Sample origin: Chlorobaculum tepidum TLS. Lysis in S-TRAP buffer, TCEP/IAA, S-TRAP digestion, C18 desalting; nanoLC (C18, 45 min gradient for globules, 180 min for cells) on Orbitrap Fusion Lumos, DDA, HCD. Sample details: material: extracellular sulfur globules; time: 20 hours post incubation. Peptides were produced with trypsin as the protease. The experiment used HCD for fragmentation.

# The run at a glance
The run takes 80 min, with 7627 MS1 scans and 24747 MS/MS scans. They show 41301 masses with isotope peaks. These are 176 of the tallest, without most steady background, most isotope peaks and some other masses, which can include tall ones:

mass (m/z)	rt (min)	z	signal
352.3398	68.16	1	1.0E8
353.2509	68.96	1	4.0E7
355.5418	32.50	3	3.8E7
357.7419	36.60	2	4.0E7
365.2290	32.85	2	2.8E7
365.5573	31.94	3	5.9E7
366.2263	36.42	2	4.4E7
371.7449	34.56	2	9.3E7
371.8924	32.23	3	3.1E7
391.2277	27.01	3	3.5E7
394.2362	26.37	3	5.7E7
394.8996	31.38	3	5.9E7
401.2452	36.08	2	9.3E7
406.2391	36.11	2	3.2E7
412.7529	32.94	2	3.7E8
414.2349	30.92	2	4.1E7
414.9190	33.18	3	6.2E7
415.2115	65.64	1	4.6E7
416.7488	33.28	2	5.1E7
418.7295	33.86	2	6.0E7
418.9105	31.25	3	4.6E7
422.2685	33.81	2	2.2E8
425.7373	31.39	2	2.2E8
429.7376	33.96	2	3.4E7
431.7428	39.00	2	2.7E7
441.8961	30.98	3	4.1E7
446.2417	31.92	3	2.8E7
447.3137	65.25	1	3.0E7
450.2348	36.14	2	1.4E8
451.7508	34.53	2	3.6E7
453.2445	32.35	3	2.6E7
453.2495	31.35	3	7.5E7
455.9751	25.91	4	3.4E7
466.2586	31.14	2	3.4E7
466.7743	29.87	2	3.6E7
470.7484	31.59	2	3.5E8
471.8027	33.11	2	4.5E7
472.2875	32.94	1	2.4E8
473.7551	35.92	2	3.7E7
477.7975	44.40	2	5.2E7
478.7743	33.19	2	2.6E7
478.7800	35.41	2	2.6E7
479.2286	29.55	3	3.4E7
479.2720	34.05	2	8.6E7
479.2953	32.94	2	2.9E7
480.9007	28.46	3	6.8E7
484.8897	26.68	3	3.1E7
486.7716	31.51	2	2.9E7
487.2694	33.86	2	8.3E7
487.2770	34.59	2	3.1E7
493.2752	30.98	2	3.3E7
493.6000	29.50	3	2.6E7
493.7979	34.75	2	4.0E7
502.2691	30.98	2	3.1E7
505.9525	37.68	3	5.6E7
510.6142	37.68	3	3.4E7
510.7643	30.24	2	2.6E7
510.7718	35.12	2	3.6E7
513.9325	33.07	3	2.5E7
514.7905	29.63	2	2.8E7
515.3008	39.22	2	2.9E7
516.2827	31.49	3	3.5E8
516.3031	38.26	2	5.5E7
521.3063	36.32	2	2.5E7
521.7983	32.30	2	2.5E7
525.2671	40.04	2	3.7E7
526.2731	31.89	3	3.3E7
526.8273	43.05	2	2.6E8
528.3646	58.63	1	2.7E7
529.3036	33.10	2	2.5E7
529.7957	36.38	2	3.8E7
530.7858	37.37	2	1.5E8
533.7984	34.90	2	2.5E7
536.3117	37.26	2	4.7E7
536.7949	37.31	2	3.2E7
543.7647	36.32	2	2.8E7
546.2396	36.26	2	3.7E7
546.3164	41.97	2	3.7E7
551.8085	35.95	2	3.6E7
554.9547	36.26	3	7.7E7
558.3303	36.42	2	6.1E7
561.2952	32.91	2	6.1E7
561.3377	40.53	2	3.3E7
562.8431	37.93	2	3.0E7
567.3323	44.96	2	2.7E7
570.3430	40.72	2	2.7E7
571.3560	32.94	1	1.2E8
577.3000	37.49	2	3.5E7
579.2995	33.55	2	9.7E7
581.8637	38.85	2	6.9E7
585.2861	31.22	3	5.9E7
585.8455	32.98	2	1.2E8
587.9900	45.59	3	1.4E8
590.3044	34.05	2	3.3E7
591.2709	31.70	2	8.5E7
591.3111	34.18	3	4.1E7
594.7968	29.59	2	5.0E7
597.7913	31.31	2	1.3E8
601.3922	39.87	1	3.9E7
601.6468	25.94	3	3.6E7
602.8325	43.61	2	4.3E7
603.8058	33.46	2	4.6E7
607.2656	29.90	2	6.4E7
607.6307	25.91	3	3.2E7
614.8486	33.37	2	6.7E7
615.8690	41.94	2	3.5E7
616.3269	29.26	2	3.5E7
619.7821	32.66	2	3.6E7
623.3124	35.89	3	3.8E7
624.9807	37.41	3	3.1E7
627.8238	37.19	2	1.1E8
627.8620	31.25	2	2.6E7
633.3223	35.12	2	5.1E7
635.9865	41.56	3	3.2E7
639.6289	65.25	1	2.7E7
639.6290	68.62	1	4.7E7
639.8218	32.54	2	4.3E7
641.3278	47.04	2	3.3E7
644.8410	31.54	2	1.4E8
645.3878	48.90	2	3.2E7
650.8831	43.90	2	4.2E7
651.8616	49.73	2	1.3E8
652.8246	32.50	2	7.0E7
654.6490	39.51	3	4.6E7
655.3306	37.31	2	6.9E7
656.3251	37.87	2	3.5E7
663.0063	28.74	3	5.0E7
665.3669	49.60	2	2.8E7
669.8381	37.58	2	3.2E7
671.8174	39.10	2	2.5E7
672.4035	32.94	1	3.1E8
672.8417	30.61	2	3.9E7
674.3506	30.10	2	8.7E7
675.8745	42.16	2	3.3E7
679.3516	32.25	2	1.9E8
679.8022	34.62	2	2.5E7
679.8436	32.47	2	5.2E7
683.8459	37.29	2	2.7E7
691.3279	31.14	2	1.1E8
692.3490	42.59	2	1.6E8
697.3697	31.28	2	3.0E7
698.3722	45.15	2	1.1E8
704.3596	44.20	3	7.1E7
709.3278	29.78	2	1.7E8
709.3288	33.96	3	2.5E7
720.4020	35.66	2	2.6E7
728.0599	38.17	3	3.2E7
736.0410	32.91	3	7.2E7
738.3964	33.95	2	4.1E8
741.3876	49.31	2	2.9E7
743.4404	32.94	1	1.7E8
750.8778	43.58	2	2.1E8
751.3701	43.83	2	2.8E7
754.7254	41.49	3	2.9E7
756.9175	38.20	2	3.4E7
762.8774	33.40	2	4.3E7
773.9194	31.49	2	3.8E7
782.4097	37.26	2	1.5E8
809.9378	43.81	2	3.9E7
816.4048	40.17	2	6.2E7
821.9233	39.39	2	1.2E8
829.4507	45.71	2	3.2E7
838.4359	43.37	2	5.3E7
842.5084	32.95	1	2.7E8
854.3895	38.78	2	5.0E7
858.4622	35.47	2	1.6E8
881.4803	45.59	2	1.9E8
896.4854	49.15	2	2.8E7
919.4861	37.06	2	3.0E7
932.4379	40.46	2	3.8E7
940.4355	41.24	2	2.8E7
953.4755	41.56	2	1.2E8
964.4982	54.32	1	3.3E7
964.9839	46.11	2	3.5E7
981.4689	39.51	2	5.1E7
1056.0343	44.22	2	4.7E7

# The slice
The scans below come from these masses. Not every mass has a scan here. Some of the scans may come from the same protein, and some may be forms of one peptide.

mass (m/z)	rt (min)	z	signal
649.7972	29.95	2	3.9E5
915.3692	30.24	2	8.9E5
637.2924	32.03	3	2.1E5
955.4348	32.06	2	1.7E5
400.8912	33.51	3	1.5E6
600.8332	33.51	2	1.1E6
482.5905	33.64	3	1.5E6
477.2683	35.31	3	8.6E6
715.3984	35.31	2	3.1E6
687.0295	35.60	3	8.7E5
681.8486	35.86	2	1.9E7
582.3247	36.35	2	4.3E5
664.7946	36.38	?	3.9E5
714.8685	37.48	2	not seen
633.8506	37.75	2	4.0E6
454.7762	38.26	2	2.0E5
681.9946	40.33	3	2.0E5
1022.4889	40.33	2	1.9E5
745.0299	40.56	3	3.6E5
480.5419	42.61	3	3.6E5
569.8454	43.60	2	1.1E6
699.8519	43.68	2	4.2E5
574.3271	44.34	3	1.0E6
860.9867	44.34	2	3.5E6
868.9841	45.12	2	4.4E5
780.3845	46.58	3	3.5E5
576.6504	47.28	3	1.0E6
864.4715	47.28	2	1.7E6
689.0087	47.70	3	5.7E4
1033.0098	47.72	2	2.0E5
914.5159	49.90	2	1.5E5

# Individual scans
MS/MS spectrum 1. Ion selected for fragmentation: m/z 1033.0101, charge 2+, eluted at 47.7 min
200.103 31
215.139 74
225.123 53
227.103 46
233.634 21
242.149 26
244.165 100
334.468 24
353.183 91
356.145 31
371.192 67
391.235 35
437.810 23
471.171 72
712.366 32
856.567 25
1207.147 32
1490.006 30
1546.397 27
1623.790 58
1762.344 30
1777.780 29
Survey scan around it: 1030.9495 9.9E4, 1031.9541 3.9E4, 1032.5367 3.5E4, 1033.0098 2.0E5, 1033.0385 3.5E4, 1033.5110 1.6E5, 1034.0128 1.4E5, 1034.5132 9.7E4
Assigned peaks: 244.165 (y2 +PK); 391.235 (y3 +F); 712.366 (y6 +SFS); 1623.790 (y14); 371.192 (b3 +ELQ); 225.123 (b2-H2O); 353.183 (b3-H2O); 215.139 (a2); 200.103 (internal-QA); 227.103 (internal-PE); 242.149 (internal-LQ); 356.145 (internal-PEE); 471.171 (internal-PEED)
Proposed peptide: ELQAPEEDLSQISFSFPK (prob. 90%)
Source protein: ABC transporter, ATP-binding protein (CT0375, Q8KFF2)

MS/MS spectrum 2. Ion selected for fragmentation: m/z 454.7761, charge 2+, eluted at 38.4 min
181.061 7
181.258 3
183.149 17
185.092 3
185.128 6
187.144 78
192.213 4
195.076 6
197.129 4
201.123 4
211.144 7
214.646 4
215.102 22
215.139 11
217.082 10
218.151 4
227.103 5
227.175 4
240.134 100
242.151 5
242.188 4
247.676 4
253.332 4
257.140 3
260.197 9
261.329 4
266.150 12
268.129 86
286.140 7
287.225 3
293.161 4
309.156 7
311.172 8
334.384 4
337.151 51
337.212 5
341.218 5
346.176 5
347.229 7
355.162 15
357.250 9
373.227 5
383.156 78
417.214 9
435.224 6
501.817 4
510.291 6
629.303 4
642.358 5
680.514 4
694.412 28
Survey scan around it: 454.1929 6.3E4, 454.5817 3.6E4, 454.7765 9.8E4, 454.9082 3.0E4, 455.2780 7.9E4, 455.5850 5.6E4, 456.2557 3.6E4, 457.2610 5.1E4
Assigned peaks: 260.197 (y2 +IK); 347.229 (y3 +S); 510.291 (y4 +Y); 694.412 (y6 +AL); 215.139 (b2 +TI); 242.188 (y2-H2O); 197.129 (b2-H2O); 187.144 (a2); 435.224 (internal-ALYS)
Proposed peptide: TIALYSIK (prob. 95%)
Source protein: ATPase, ParA family (CT0883, Q8KE10)

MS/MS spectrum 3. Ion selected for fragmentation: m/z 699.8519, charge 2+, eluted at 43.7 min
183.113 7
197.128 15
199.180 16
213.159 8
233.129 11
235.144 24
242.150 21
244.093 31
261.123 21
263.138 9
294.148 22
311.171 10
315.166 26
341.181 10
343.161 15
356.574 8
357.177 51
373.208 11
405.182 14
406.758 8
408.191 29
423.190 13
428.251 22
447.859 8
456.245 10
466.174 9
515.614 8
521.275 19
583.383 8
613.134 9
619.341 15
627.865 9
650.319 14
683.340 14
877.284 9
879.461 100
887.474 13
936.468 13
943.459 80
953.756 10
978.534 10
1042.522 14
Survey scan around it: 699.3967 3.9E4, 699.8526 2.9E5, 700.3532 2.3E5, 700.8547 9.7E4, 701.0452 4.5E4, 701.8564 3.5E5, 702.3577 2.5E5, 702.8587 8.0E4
Assigned peaks: 294.148 (y2 +M(ox)K); 423.190 (y3 +E); 683.340 (y5 +FL); 943.459 (y7 +PY); 1042.522 (y8 +V); 242.150 (b3 +LGA); 357.177 (b4 +D); 456.245 (b5 +V); 405.182 (y3-H2O); 619.341 (y5-CH4SO); 879.461 (y7-CH4SO); 978.534 (y8-CH4SO); 428.251 (a5); 244.093 (internal-GAD); 343.161 (internal-GADV); 408.191 (internal-PYF); 521.275 (internal-PYFL); 650.319 (internal-PYFLE)
Proposed peptide: LGADVPYFLEM(ox)K (prob. 99%)
Source protein: 4-diphosphocytidyl-2-C-methyl-D-erythritol kinase (ispE, Q8KCC7)

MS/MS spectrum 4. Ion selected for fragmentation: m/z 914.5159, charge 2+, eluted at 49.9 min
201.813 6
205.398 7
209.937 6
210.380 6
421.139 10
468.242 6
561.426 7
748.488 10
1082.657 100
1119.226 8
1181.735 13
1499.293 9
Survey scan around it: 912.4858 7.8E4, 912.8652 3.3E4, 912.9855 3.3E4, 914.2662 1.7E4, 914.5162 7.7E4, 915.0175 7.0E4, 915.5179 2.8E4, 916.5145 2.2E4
Assigned peaks: 1082.657 (y10); 1181.735 (y11 +V); 421.139 (b4)
Proposed peptide: ASDM(ox)ILVPVIPTTLSVR (prob. 60%)
Source protein: ATPase, ParA family (CT0883, Q8KE10), if the peptide is right

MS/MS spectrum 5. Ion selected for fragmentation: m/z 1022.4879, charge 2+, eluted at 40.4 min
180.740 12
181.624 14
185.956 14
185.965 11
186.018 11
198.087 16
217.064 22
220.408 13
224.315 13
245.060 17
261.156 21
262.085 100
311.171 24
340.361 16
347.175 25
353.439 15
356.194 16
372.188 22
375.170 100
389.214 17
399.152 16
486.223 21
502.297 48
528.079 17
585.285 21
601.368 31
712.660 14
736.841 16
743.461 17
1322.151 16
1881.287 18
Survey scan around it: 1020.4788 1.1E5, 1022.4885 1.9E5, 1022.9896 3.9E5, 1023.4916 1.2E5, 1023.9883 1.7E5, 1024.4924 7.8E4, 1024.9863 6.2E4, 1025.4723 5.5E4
Assigned peaks: 261.156 (y2 +NK); 389.214 (y3 +Q); 502.297 (y4 +L); 601.368 (y5 +V); 262.085 (b2 +M(ox)N); 375.170 (b3 +I); 372.188 (y3-NH3); 198.087 (b2-CH4SO); 245.060 (b2-NH3); 311.171 (b3-CH4SO); 347.175 (a3); 356.194 (internal-LQN)
Proposed peptide: M(ox)NIYYEQDADLAVLQNK (prob. 90%)
Source protein: Ketol-acid reductoisomerase (NADP(+)) (ilvC, Q8KER7)

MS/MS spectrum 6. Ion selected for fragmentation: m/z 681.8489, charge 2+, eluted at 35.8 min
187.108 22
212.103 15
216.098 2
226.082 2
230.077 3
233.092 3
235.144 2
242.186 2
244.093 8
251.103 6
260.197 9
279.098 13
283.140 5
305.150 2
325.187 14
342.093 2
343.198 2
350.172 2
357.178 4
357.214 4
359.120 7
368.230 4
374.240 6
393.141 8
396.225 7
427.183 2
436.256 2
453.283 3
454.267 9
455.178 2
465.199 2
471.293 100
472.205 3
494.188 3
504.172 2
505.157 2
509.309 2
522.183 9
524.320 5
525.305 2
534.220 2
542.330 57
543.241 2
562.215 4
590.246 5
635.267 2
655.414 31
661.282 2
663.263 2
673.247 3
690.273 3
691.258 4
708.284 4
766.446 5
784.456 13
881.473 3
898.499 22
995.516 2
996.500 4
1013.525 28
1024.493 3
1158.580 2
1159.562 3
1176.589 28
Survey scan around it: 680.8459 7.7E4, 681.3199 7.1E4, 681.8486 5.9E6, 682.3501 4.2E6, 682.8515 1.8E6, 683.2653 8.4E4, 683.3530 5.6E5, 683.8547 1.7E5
Assigned peaks: 260.197 (y2 +LK); 374.240 (y3 +N); 471.293 (y4 +P); 542.330 (y5 +A); 655.414 (y6 +I); 784.456 (y7 +E); 898.499 (y8 +N); 1013.525 (y9 +D); 1176.589 (y10 +Y); 187.108 (b2 +SV); 350.172 (b3 +Y); 465.199 (b4 +D); 708.284 (b6 +NE); 242.186 (y2-H2O); 357.214 (y3-NH3); 453.283 (y4-H2O); 454.267 (y4-NH3); 525.305 (y5-NH3); 766.446 (y7-H2O); 881.473 (y8-NH3); 995.516 (y9-H2O); 996.500 (y9-NH3); 1158.580 (y10-H2O); 1159.562 (y10-NH3); 562.215 (b5-NH3); 690.273 (b6-H2O); 691.258 (b6-NH3); 212.103 (internal-PN); 216.098 (internal-NE-CO); 226.082 (internal-NE-H2O); 230.077 (internal-DN); 244.093 (internal-NE); 251.103 (internal-YD-CO); 279.098 (internal-YD); 283.140 (internal-APN); 325.187 (internal-PNL); 357.178 (internal-NEI); 359.120 (internal-DNE); 393.141 (internal-YDN); 396.225 (internal-IAPN); 472.205 (internal-DNEI); 522.183 (internal-YDNE)
Proposed peptide: SVYDNEIAPNLK (prob. 99%)
Source protein: Ketol-acid reductoisomerase (NADP(+)) (ilvC, Q8KER7)

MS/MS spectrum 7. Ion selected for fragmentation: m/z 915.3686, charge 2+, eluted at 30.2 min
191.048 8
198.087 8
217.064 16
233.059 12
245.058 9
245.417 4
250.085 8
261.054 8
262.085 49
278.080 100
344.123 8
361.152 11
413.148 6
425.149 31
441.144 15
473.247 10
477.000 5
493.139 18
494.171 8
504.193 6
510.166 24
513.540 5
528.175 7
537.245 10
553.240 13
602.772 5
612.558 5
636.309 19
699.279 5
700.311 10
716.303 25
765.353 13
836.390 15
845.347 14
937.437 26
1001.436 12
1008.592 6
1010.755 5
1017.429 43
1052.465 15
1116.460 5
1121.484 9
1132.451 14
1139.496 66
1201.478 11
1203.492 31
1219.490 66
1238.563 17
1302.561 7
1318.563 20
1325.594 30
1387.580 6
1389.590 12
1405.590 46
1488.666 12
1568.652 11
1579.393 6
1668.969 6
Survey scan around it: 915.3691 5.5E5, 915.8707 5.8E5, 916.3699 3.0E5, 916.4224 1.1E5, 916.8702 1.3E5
Assigned peaks: 553.240 (y5); 716.303 (y6 +Y); 845.347 (y7 +E); 1017.429 (y9 +TA); 1132.451 (y10 +D); 1219.490 (y11 +S); 1318.563 (y12 +V); 1405.590 (y13 +S); 1568.652 (y14 +Y); 262.085 (b2 +M(ox)N); 425.149 (b3 +Y); 699.279 (y6-NH3); 1201.478 (y11-H2O); 1387.580 (y13-H2O); 198.087 (b2-CH4SO); 245.058 (b2-NH3); 361.152 (b3-CH4SO); 494.171 (b4-H2O); 278.080 (internal-GGM(diox)); 441.144 (internal-YGGM(diox))
Proposed peptide: M(ox)NYSVSDTAEYGGM(diox)TR (prob. 85%)
Source protein: Ketol-acid reductoisomerase (NADP(+)) (ilvC, Q8KER7)

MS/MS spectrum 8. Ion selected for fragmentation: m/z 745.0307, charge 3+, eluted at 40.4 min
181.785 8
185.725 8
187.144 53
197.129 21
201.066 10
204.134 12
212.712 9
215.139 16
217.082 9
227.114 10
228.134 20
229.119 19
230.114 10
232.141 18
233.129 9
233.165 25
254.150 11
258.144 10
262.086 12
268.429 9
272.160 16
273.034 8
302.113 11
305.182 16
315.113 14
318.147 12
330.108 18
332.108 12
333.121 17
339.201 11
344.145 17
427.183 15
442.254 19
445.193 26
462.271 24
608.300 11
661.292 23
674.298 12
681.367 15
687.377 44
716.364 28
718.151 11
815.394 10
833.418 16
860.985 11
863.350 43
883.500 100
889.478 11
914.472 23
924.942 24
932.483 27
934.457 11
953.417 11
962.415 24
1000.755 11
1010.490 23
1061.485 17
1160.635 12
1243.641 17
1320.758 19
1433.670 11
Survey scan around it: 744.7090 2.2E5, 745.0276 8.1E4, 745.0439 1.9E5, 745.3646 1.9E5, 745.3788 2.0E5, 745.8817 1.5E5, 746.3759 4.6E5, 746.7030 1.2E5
Assigned peaks: 232.141 (y2 +GR); 661.292 (y6); 863.350 (y8 +SD); 962.415 (y9 +V); 1061.485 (y10 +V); 318.147 (b3 +LGM(ox)); 716.364 (b7); 254.150 (b3-CH4SO)
Proposed peptide: LGM(ox)VVAEVQTQVVSDADQDGR (prob. 90%)
Source protein: PASTA domain-containing protein (CT1205, Q8KD50)

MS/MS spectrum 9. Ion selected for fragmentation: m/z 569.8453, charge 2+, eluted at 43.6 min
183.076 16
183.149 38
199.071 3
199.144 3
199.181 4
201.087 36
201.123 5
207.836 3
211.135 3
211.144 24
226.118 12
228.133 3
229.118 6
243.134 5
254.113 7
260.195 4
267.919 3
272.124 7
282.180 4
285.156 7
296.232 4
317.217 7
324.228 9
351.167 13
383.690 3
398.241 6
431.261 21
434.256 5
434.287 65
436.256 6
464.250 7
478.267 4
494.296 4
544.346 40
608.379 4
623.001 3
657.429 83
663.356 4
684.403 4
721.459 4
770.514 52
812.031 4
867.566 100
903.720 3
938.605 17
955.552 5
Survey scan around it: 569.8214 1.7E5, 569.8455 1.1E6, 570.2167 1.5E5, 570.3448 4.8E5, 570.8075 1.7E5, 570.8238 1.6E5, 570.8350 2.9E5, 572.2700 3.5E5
Assigned peaks: 260.195 (y2 +LK); 317.217 (y3 +G); 431.261 (y4 +N); 544.346 (y5 +L); 657.429 (y6 +L); 770.514 (y7 +L); 867.566 (y8 +P); 434.287 (y8^2); 938.605 (y9 +A); 201.087 (b2 +EA); 272.124 (b3 +A); 183.076 (b2-H2O); 254.113 (b3-H2O); 351.167 (b4-H2O); 464.250 (b5-H2O); 183.149 (internal-PL-CO); 211.144 (internal-PL); 228.133 (internal-LN); 282.180 (internal-APL); 285.156 (internal-LNG); 324.228 (internal-PLL); 398.241 (internal-LLNG); 608.379 (internal-PLLLNG)
Proposed peptide: EAAPLLLNGLK (prob. 99%)
Source protein: Glutamine--fructose-6-phosphate aminotransferase [isomerizing] (glmS, Q8KG38)

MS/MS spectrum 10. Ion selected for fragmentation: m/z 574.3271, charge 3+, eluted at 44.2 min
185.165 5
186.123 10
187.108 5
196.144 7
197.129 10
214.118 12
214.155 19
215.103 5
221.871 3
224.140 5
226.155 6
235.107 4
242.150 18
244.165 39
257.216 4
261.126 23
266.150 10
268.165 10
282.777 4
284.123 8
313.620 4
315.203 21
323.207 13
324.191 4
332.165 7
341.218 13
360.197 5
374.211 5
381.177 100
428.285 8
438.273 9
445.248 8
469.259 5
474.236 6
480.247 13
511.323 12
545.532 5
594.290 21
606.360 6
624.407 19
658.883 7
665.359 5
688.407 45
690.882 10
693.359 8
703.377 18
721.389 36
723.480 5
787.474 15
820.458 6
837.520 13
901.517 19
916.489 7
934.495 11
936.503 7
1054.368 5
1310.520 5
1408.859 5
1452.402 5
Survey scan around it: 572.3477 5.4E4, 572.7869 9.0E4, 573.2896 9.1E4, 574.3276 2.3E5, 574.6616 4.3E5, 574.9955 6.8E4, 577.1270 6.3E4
Assigned peaks: 244.165 (y2 +PK); 315.203 (y3 +A); 428.285 (y4 +I); 688.407 (y6 +IM(ox)); 787.474 (y7 +V); 901.517 (y8 +N); 690.882 (y13^2); 242.150 (b2 +QI); 341.218 (b3 +V); 438.273 (b4 +P); 606.360 (b6 +PA); 721.389 (b7 +D); 820.458 (b8 +V); 934.495 (b9 +N); 226.155 (y2-H2O); 511.323 (y5-CH4SO); 624.407 (y6-CH4SO); 723.480 (y7-CH4SO); 837.520 (y8-CH4SO); 658.883 (y13-CH4SO^2); 224.140 (b2-H2O); 323.207 (b3-H2O); 324.191 (b3-NH3); 703.377 (b7-H2O); 916.489 (b9-H2O); 214.155 (a2); 186.123 (internal-VN-CO); 187.108 (internal-DV-CO); 197.129 (internal-VP); 214.118 (internal-VN); 215.103 (internal-DV); 261.126 (internal-IM(ox)); 266.150 (internal-PPA); 284.123 (internal-PAD); 332.165 (internal-M(ox)IA); 360.197 (internal-VIM(ox)); 374.211 (internal-IM(ox)I); 381.177 (internal-PPAD); 445.248 (internal-IM(ox)IA); 474.236 (internal-NVIM(ox)); 480.247 (internal-PPADV); 594.290 (internal-PPADVN)
Proposed peptide: QIVPPADVNVIM(ox)IAPK (prob. 99%)
Source protein: Ketol-acid reductoisomerase (NADP(+)) (ilvC, Q8KER7)

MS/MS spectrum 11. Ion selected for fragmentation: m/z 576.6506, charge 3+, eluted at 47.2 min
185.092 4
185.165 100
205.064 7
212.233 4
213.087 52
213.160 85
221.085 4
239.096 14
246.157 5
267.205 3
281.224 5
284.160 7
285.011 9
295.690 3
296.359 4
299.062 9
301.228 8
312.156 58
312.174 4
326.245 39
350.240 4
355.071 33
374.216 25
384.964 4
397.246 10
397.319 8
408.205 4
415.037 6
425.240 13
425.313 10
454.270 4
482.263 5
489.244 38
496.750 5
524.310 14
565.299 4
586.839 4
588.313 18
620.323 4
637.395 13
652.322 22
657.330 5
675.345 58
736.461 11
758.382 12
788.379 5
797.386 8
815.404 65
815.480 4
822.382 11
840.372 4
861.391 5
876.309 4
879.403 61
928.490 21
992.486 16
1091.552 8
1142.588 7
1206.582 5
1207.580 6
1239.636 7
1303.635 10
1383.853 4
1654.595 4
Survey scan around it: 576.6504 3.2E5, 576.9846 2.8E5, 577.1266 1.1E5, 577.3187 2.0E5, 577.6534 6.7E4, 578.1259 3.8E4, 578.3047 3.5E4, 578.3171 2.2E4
Assigned peaks: 246.157 (y2 +AR); 374.216 (y3 +Q); 489.244 (y4 +D); 588.313 (y5 +V); 675.345 (y6 +S); 822.382 (y7 +M(ox)); 879.403 (y8 +G); 992.486 (y9 +L); 496.750 (y9^2); 1091.552 (y10 +V); 1206.582 (y11 +D); 1303.635 (y12 +P); 652.322 (y12^2); 213.160 (b2 +LV); 326.245 (b3 +I); 425.313 (b4 +V); 637.395 (b6 +PD); 736.461 (b7 +V); 657.330 (y6-H2O); 758.382 (y7-CH4SO); 815.404 (y8-CH4SO); 861.391 (y8-H2O); 928.490 (y9-CH4SO); 1142.588 (y11-CH4SO); 1239.636 (y12-CH4SO); 620.323 (y12-CH4SO^2); 185.165 (a2); 397.319 (a4); 185.092 (internal-PD-CO); 205.064 (internal-GM(ox)); 213.087 (internal-PD); 312.156 (internal-VPD); 425.240 (internal-IVPD); 482.263 (internal-PDVLG); 1207.580 (y11 M+1)
Proposed peptide: LVIVPDVLGM(ox)SVDQAR (prob. 99%)
Source protein: PASTA domain-containing protein (CT1205, Q8KD50)

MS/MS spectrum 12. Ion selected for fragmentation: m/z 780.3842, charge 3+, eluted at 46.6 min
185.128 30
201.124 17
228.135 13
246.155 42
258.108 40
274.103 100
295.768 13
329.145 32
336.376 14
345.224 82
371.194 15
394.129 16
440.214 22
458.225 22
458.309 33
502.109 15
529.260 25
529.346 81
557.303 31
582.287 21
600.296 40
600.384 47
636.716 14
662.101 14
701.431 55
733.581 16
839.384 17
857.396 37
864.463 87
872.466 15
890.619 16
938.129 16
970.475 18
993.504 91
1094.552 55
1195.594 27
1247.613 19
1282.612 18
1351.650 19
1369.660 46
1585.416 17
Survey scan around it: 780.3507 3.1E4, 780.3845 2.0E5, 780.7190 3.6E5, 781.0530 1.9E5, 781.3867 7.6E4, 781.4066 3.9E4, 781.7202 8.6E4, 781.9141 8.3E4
Assigned peaks: 246.155 (y2 +AR); 345.224 (y3 +V); 458.309 (y4 +I); 529.346 (y5 +A); 600.384 (y6 +A); 701.431 (y7 +T); 864.463 (y8 +M(diox)); 993.504 (y9 +E); 1094.552 (y10 +T); 1195.594 (y11 +T); 1369.660 (y13 +SS); 274.103 (b3 +TGD); 458.225 (b5 +IA); 529.260 (b6 +A); 600.296 (b7 +A); 857.396 (b10 +GEA); 970.475 (b11 +I); 1351.650 (y13-H2O); 440.214 (b5-H2O); 582.287 (b7-H2O); 839.384 (b10-H2O); 185.128 (internal-IA); 201.124 (internal-IS); 258.108 (internal-AGE); 329.145 (internal-AAGE); 371.194 (internal-DIAA); 394.129 (internal-TEM(diox))
Proposed peptide: TGDIAAAGEAISSTTEM(diox)TAAIVAR (prob. 90%)
Source protein: 3-isopropylmalate dehydrogenase (leuB, P59028)

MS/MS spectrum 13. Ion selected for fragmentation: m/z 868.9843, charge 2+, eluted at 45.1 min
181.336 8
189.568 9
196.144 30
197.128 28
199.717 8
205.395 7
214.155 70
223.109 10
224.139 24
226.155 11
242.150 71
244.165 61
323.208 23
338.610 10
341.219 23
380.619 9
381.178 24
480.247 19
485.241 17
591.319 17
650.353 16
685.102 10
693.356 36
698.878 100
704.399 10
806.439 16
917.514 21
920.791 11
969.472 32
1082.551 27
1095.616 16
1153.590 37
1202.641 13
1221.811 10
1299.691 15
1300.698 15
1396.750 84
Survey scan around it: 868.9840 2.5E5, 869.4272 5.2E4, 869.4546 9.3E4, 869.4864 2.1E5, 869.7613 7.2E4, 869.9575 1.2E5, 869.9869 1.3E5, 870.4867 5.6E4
Compared with scan 10, the neutral mass is about 15.99 Da heavier. Recurring here: scan 10's b2, b3 and y2. Shifted by that mass, divided by the ion's charge: that scan's y6 to 704.399, y8 to 917.514, y13^2 to 698.878.
Assigned peaks: 244.165 (y2 +PK); 591.319 (y5 +M(diox)IA); 704.399 (y6 +I); 917.514 (y8 +NV); 1202.641 (y11 +ADV); 1299.691 (y12 +P); 650.353 (y12^2); 1396.750 (y13 +P); 698.878 (y13^2); 242.150 (b2 +QI); 341.219 (b3 +V); 226.155 (y2-H2O); 224.139 (b2-H2O); 323.208 (b3-H2O); 214.155 (a2); 197.128 (internal-VP); 381.178 (internal-PPAD); 480.247 (internal-PPADV); 1300.698 (y12 M+1)
Proposed peptide: QIVPPADVNVIM(diox)IAPK (prob. 90%)
Source protein: Ketol-acid reductoisomerase (NADP(+)) (ilvC, Q8KER7)

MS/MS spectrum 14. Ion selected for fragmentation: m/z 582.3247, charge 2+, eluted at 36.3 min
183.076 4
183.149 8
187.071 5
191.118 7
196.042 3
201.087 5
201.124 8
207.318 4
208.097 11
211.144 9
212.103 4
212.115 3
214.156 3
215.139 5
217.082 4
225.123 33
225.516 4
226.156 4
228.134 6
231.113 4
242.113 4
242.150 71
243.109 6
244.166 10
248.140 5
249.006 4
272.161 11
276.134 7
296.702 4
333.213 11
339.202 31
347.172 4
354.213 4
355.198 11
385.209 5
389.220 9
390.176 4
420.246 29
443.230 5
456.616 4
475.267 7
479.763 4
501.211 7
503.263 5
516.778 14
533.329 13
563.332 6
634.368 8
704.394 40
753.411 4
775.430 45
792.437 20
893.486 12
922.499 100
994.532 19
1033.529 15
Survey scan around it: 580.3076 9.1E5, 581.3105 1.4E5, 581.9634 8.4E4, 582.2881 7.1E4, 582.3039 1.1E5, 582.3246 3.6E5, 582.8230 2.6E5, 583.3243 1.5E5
Assigned peaks: 333.213 (y3 +SVK); 420.246 (y4 +S); 533.329 (y5 +I); 704.394 (y7 +GN); 775.430 (y8 +A); 922.499 (y9 +F); 242.150 (b2 +LQ); 389.220 (b3 +F); 1033.529 (y10-NH3); 516.778 (y10-H2O^2); 225.123 (b2-NH3); 443.230 (b4-NH3); 214.156 (a2); 201.124 (internal-IS); 228.134 (internal-NI); 243.109 (internal-AGN); 248.140 (internal-QF-CO); 276.134 (internal-QF); 347.172 (internal-QFA); 390.176 (internal-FAGN)
Proposed peptide: LQFAGNISSVK (prob. 99%)
Source protein: chorismate mutase (CT2224, Q8KAD9)

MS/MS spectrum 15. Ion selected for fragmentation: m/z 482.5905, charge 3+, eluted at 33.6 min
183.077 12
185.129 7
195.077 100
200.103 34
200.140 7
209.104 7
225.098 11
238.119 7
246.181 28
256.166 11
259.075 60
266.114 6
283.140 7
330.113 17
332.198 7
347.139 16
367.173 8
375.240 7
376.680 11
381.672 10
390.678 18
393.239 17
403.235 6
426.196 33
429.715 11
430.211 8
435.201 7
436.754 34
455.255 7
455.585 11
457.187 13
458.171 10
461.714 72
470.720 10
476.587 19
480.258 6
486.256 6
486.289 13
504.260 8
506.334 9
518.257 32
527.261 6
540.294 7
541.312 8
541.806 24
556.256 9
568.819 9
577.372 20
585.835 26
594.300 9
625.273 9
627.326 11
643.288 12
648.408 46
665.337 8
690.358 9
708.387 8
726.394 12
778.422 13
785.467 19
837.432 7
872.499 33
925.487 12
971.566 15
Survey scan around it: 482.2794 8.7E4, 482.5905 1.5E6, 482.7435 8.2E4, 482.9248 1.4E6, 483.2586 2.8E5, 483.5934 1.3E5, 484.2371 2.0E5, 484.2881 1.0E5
Assigned peaks: 246.181 (y2 +VK); 506.334 (y4 +LF); 577.372 (y5 +A); 648.408 (y6 +A); 785.467 (y7 +H); 393.239 (y7^2); 872.499 (y8 +S); 436.754 (y8^2); 971.566 (y9 +V); 486.289 (y9^2); 585.835 (y11^2 +AQ); 347.139 (b3 +QM(ox)A); 435.201 (b8^2); 470.720 (b9^2 +A); 527.261 (b10^2 +L); 375.240 (y3-H2O); 541.312 (y10-H2O^2); 541.806 (y10-NH3^2); 259.075 (b2-NH3); 283.140 (b3-CH4SO); 330.113 (b3-NH3); 457.187 (b4-H2O); 458.171 (b4-NH3); 556.256 (b5-H2O); 643.288 (b6-H2O); 390.678 (b7-H2O^2); 426.196 (b8-H2O^2); 461.714 (b9-H2O^2); 518.257 (b10-H2O^2); 476.587 (precursor-H2O^3); 185.129 (internal-AL); 200.103 (internal-AQ); 209.104 (internal-HA); 225.098 (internal-SH); 256.166 (internal-AAL); 332.198 (internal-ALF); 367.173 (internal-SHAA); 403.235 (internal-AALF)
Proposed peptide: QM(ox)AQVSHAALFVK (prob. 99%)
Source protein: Adhesion protein, putative (CT2106, Q8KAQ0)

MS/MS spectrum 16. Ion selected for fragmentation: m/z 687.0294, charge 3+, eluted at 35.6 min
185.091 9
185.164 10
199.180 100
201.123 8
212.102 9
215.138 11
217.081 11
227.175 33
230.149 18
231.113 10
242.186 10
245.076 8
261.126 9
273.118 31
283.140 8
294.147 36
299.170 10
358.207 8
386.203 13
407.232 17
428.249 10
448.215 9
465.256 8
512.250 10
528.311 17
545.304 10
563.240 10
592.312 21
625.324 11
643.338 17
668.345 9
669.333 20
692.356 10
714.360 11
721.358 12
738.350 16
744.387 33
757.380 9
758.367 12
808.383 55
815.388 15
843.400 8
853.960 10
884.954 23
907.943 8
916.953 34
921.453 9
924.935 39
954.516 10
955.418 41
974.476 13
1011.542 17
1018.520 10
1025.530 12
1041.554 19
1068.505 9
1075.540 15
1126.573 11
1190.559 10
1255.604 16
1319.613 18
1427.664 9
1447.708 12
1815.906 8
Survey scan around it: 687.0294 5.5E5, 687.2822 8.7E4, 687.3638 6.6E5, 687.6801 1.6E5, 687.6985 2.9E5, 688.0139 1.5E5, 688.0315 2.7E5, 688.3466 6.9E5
Assigned peaks: 294.147 (y2 +M(ox)K); 407.232 (y3 +I); 592.312 (y5 +GQ); 721.358 (y6 +E); 808.383 (y7 +S); 1018.520 (y9 +PI); 1075.540 (y10 +G); 1190.559 (y11 +D); 1319.613 (y12 +E); 1447.708 (y13 +K); 916.953 (y17^2); 227.175 (b2 +LL); 1041.554 (b10); 230.149 (y2-CH4SO); 528.311 (y5-CH4SO); 744.387 (y7-CH4SO); 954.516 (y9-CH4SO); 1011.542 (y10-CH4SO); 1126.573 (y11-CH4SO); 1255.604 (y12-CH4SO); 884.954 (y17-CH4SO^2); 907.943 (y17-H2O^2); 199.180 (a2); 273.118 (internal-SGQ); 299.170 (internal-GQL); 386.203 (internal-LSGQ)
Proposed peptide: LLSGQLKEDGPISEGQIM(ox)K (prob. 99%)
Source protein: ABC transporter, ATP-binding protein (CT0375, Q8KFF2)

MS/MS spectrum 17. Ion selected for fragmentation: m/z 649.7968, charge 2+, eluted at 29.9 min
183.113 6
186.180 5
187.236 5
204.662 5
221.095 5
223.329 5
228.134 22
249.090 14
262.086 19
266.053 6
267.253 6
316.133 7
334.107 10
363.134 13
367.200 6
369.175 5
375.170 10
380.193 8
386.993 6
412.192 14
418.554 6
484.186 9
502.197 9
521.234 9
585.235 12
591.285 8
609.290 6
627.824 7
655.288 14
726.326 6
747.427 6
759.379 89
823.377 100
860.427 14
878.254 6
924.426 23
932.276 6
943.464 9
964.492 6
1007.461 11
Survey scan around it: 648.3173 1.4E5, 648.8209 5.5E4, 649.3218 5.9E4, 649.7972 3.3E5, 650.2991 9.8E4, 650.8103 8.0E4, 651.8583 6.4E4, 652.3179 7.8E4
Assigned peaks: 655.288 (y5); 726.326 (y6 +A); 823.377 (y7 +P); 412.192 (y7^2); 924.426 (y8 +T); 228.134 (b2 +IN); 375.170 (b3 +M(ox)); 591.285 (y5-CH4SO); 759.379 (y7-CH4SO); 380.193 (y7-CH4SO^2); 860.427 (y8-CH4SO); 1007.461 (y9-CH4SO); 363.134 (internal-NM(ox)T)
Proposed peptide: INM(ox)TPAGFRM(ox)E (prob. 99%)
Source protein: 4-diphosphocytidyl-2-C-methyl-D-erythritol kinase (ispE, Q8KCC7)

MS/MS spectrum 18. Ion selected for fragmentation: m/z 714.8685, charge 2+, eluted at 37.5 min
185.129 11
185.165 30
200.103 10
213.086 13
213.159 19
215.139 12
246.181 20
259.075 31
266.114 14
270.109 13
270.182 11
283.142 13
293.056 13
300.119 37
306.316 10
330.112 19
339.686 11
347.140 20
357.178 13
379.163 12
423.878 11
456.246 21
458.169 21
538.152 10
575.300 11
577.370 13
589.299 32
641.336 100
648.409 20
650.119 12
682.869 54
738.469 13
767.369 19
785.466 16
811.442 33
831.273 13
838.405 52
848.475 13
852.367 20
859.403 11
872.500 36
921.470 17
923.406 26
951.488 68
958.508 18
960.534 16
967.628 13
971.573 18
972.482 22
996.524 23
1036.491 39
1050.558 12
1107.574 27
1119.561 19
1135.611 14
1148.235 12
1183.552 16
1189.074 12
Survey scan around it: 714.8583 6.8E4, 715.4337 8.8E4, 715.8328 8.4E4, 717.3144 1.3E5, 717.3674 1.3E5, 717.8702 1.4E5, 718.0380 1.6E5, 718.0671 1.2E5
Relative to scan 15, this peptide measures about 17.03 Da lighter. Recurring here: that scan's y2, y5, y6, y7, y8 and y9. Shifted by that mass: that scan's b3 to 330.112.
Assigned peaks: 246.181 (y2 +VK); 577.370 (y5 +ALF); 648.409 (y6 +A); 785.466 (y7 +H); 872.500 (y8 +S); 971.573 (y9 +V); 259.075 (b2 +(pyro)-QM(ox)); 330.112 (b3 +A); 458.169 (b4 +Q); 852.367 (b8); 923.406 (b9 +A); 1036.491 (b10 +L); 1183.552 (b11 +F); 266.114 (b3-CH4SO); 859.403 (b9-CH4SO); 1119.561 (b11-CH4SO); 682.869 (precursor-CH4SO^2); 347.140 (internal-M(ox)AQ)
Proposed peptide: (pyro)-QM(ox)AQVSHAALFVK (prob. 99%)
Source protein: Adhesion protein, putative (CT2106, Q8KAQ0)

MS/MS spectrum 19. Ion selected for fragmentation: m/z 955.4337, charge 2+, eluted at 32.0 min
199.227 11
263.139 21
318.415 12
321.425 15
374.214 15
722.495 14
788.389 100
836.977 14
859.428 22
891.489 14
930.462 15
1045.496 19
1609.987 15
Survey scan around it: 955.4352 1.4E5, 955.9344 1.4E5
Assigned peaks: 374.214 (y3 +AQR); 788.389 (y7); 859.428 (y8 +A); 930.462 (y9 +A); 1045.496 (y10 +D)
Proposed peptide: SILQEM(ox)M(ox)DAAPTSEAQR (prob. 90%)
Source protein: ABC transporter, ATP-binding protein (CT0375, Q8KFF2)

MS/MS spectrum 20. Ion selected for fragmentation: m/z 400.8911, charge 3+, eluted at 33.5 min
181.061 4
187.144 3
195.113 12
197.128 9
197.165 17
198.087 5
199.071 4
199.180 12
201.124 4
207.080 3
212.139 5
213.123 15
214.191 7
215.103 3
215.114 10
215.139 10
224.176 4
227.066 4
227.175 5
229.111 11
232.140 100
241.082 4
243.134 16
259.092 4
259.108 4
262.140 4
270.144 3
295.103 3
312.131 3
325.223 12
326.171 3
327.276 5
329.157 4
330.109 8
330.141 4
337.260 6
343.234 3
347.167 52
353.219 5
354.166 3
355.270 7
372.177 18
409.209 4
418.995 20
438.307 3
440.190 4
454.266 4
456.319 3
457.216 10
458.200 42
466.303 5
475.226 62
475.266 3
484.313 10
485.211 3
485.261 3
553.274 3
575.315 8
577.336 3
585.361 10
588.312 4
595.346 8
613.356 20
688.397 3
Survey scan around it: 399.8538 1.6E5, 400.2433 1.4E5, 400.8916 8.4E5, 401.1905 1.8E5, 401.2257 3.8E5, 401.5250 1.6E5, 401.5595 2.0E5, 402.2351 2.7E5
Assigned peaks: 232.140 (y2 +GR); 347.167 (y3 +D); 475.226 (y4 +Q); 588.312 (y5 +I); 355.270 (b3 +KIL); 484.313 (b4 +E); 613.356 (b5 +E); 215.114 (y2-NH3); 329.157 (y3-H2O); 330.141 (y3-NH3); 457.216 (y4-H2O); 458.200 (y4-NH3); 229.111 (y4-H2O^2); 224.176 (b2-H2O); 337.260 (b3-H2O); 466.303 (b4-H2O); 595.346 (b5-H2O); 214.191 (a2); 327.276 (a3); 456.319 (a4); 585.361 (a5); 199.180 (internal-IL-CO); 215.139 (internal-LE-CO); 227.175 (internal-IL); 241.082 (internal-EE-H2O); 243.134 (internal-LE); 259.092 (internal-EE); 354.166 (internal-LEE-H2O); 372.177 (internal-LEE); 485.261 (internal-ILEE)
Proposed peptide: KILEEIQDGR (prob. 99%)
Source protein: Ketol-acid reductoisomerase (NADP(+)) (ilvC, Q8KER7)

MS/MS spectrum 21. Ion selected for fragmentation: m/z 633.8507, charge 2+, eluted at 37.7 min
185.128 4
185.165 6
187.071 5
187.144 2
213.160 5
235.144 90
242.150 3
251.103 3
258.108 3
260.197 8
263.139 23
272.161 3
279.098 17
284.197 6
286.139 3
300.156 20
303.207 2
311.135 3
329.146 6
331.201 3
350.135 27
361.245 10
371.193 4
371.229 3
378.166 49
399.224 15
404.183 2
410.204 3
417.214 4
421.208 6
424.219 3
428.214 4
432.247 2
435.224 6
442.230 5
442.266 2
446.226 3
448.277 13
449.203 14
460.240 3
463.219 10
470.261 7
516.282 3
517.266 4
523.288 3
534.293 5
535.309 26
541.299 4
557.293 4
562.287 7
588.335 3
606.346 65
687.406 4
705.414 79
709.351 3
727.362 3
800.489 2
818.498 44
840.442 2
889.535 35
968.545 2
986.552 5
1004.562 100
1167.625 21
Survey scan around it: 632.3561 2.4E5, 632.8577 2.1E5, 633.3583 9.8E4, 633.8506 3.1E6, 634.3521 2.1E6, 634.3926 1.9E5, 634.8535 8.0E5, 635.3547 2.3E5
Assigned peaks: 260.197 (y2 +LK); 361.245 (y3 +T); 448.277 (y4 +S); 535.309 (y5 +S); 606.346 (y6 +A); 705.414 (y7 +V); 818.498 (y8 +L); 889.535 (y9 +A); 1004.562 (y10 +D); 1167.625 (y11 +Y); 263.139 (b2 +VY); 378.166 (b3 +D); 449.203 (b4 +A); 562.287 (b5 +L); 588.335 (y6-H2O); 687.406 (y7-H2O); 800.489 (y8-H2O); 986.552 (y10-H2O); 235.144 (a2); 421.208 (a4); 534.293 (a5); 185.128 (internal-AL); 185.165 (internal-LV-CO); 187.071 (internal-DA); 213.160 (internal-LV); 251.103 (internal-YD-CO); 279.098 (internal-YD); 284.197 (internal-ALV); 300.156 (internal-DAL); 350.135 (internal-YDA); 371.229 (internal-LVAS); 399.224 (internal-DALV); 463.219 (internal-YDAL)
Proposed peptide: VYDALVASSTLK (prob. 99%)
Source protein: 3-isopropylmalate dehydrogenase (leuB, P59028)

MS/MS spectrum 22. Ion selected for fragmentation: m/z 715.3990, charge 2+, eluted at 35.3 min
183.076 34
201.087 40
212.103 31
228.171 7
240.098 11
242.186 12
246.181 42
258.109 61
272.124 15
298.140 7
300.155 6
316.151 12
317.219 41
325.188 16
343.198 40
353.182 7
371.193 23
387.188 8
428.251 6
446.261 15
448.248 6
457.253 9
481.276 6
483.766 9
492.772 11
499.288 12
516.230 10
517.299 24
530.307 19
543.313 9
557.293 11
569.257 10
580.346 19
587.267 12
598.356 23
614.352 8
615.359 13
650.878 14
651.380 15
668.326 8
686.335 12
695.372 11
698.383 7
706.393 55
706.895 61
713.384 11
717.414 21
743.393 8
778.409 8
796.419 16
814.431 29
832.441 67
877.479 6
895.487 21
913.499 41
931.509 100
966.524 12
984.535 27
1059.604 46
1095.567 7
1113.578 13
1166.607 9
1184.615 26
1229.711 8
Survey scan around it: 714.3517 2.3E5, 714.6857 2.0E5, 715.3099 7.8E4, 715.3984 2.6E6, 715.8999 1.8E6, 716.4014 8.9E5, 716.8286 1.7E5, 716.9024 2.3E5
Assigned peaks: 246.181 (y2 +VK); 317.219 (y3 +A); 446.261 (y4 +E); 517.299 (y5 +A); 717.414 (y7 +TV); 832.441 (y8 +D); 931.509 (y9 +V); 1059.604 (y10 +K); 530.307 (y10^2); 1229.711 (y12 +GL); 615.359 (y12^2); 650.878 (y13^2 +A); 201.087 (b2 +EA); 258.109 (b3 +G); 371.193 (b4 +L); 499.288 (b5 +K); 598.356 (b6 +V); 713.384 (b7 +D); 814.431 (b8 +T); 913.499 (b9 +V); 457.253 (b9^2); 984.535 (b10 +A); 492.772 (b10^2); 1113.578 (b11 +E); 557.293 (b11^2); 1184.615 (b12 +A); 228.171 (y2-H2O); 428.251 (y4-H2O); 183.076 (b2-H2O); 240.098 (b3-H2O); 353.182 (b4-H2O); 481.276 (b5-H2O); 580.346 (b6-H2O); 695.372 (b7-H2O); 796.419 (b8-H2O); 895.487 (b9-H2O); 448.248 (b9-H2O^2); 966.524 (b10-H2O); 483.766 (b10-H2O^2); 1095.567 (b11-H2O); 1166.607 (b12-H2O); 343.198 (a4); 706.393 (precursor-H2O^2); 242.186 (internal-LK); 272.124 (internal-AEA); 298.140 (internal-VDT-H2O); 300.155 (internal-VAE); 316.151 (internal-VDT); 387.188 (internal-DTVA); 651.380 (y13^2 M+1); 706.895 (precursor-H2O^2 M+1)
Proposed peptide: EAGLKVDTVAEAVK (prob. 99%)
Source protein: Ketol-acid reductoisomerase (NADP(+)) (ilvC, Q8KER7)

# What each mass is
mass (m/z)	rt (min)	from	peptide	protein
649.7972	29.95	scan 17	INM(ox)TPAGFRM(ox)E	ispE
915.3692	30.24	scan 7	M(ox)NYSVSDTAEYGGM(diox)TR	ilvC
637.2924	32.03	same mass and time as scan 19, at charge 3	SILQEM(ox)M(ox)DAAPTSEAQR	ABC transporter, ATP-binding protein (Q8KFF2)
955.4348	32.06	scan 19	SILQEM(ox)M(ox)DAAPTSEAQR	ABC transporter, ATP-binding protein (Q8KFF2)
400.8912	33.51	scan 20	KILEEIQDGR	ilvC
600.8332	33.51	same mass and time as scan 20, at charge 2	KILEEIQDGR	ilvC
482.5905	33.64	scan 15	QM(ox)AQVSHAALFVK	Adhesion protein, putative (Q8KAQ0)
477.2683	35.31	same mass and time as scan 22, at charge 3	EAGLKVDTVAEAVK	ilvC
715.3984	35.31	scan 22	EAGLKVDTVAEAVK	ilvC
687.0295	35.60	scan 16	LLSGQLKEDGPISEGQIM(ox)K	ABC transporter, ATP-binding protein (Q8KFF2)
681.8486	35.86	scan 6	SVYDNEIAPNLK	ilvC
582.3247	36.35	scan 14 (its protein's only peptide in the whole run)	LQFAGNISSVK	chorismate mutase (Q8KAD9) (rests on one peptide)
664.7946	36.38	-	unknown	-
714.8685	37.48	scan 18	(pyro)-QM(ox)AQVSHAALFVK	Adhesion protein, putative (Q8KAQ0)
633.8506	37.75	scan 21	VYDALVASSTLK	leuB
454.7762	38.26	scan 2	TIALYSIK	ATPase, ParA family (Q8KE10)
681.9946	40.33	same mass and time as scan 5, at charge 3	M(ox)NIYYEQDADLAVLQNK	ilvC
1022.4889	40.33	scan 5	M(ox)NIYYEQDADLAVLQNK	ilvC
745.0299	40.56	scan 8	LGM(ox)VVAEVQTQVVSDADQDGR	PASTA domain-containing protein (Q8KD50)
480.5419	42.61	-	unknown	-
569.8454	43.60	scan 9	EAAPLLLNGLK	glmS
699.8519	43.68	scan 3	LGADVPYFLEM(ox)K	ispE
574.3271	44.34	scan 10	QIVPPADVNVIM(ox)IAPK	ilvC
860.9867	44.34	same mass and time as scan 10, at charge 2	QIVPPADVNVIM(ox)IAPK	ilvC
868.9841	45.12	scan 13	QIVPPADVNVIM(diox)IAPK	ilvC
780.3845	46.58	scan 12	TGDIAAAGEAISSTTEM(diox)TAAIVAR	leuB
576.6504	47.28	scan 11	LVIVPDVLGM(ox)SVDQAR	PASTA domain-containing protein (Q8KD50)
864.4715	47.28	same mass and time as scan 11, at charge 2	LVIVPDVLGM(ox)SVDQAR	PASTA domain-containing protein (Q8KD50)
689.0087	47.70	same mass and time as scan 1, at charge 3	ELQAPEEDLSQISFSFPK	ABC transporter, ATP-binding protein (Q8KFF2)
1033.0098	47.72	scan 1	ELQAPEEDLSQISFSFPK	ABC transporter, ATP-binding protein (Q8KFF2)
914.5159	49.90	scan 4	ASDM(ox)ILVPVIPTTLSVR (uncertain)	ATPase, ParA family (Q8KE10), if the peptide is right

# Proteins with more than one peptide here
- Scans 1, 16 and 19: 3 peptides of ABC transporter, ATP-binding protein (CT0375, Q8KFF2). These scans cover residues 46-64, 310-327 and 420-436 of its 651 residues.
- Scans 3 and 17: 2 peptides of 4-diphosphocytidyl-2-C-methyl-D-erythritol kinase (ispE, Q8KCC7). These scans cover residues 132-143 and 276-286 of its 286 residues.
- Scans 5, 6, 7, 10, 13, 20 and 22: 6 peptides of Ketol-acid reductoisomerase (NADP(+)) (ilvC, Q8KER7). These scans cover residues 1-17, 58-71, 87-98, 115-130, 246-261 and 276-285 of its 330 residues.
- Scans 8 and 11: 2 peptides of PASTA domain-containing protein (CT1205, Q8KD50). These scans cover residues 140-160 and 194-209 of its 261 residues.
- Scans 12 and 21: 2 peptides of 3-isopropylmalate dehydrogenase (leuB, P59028). These scans cover residues 110-121 and 328-351 of its 352 residues.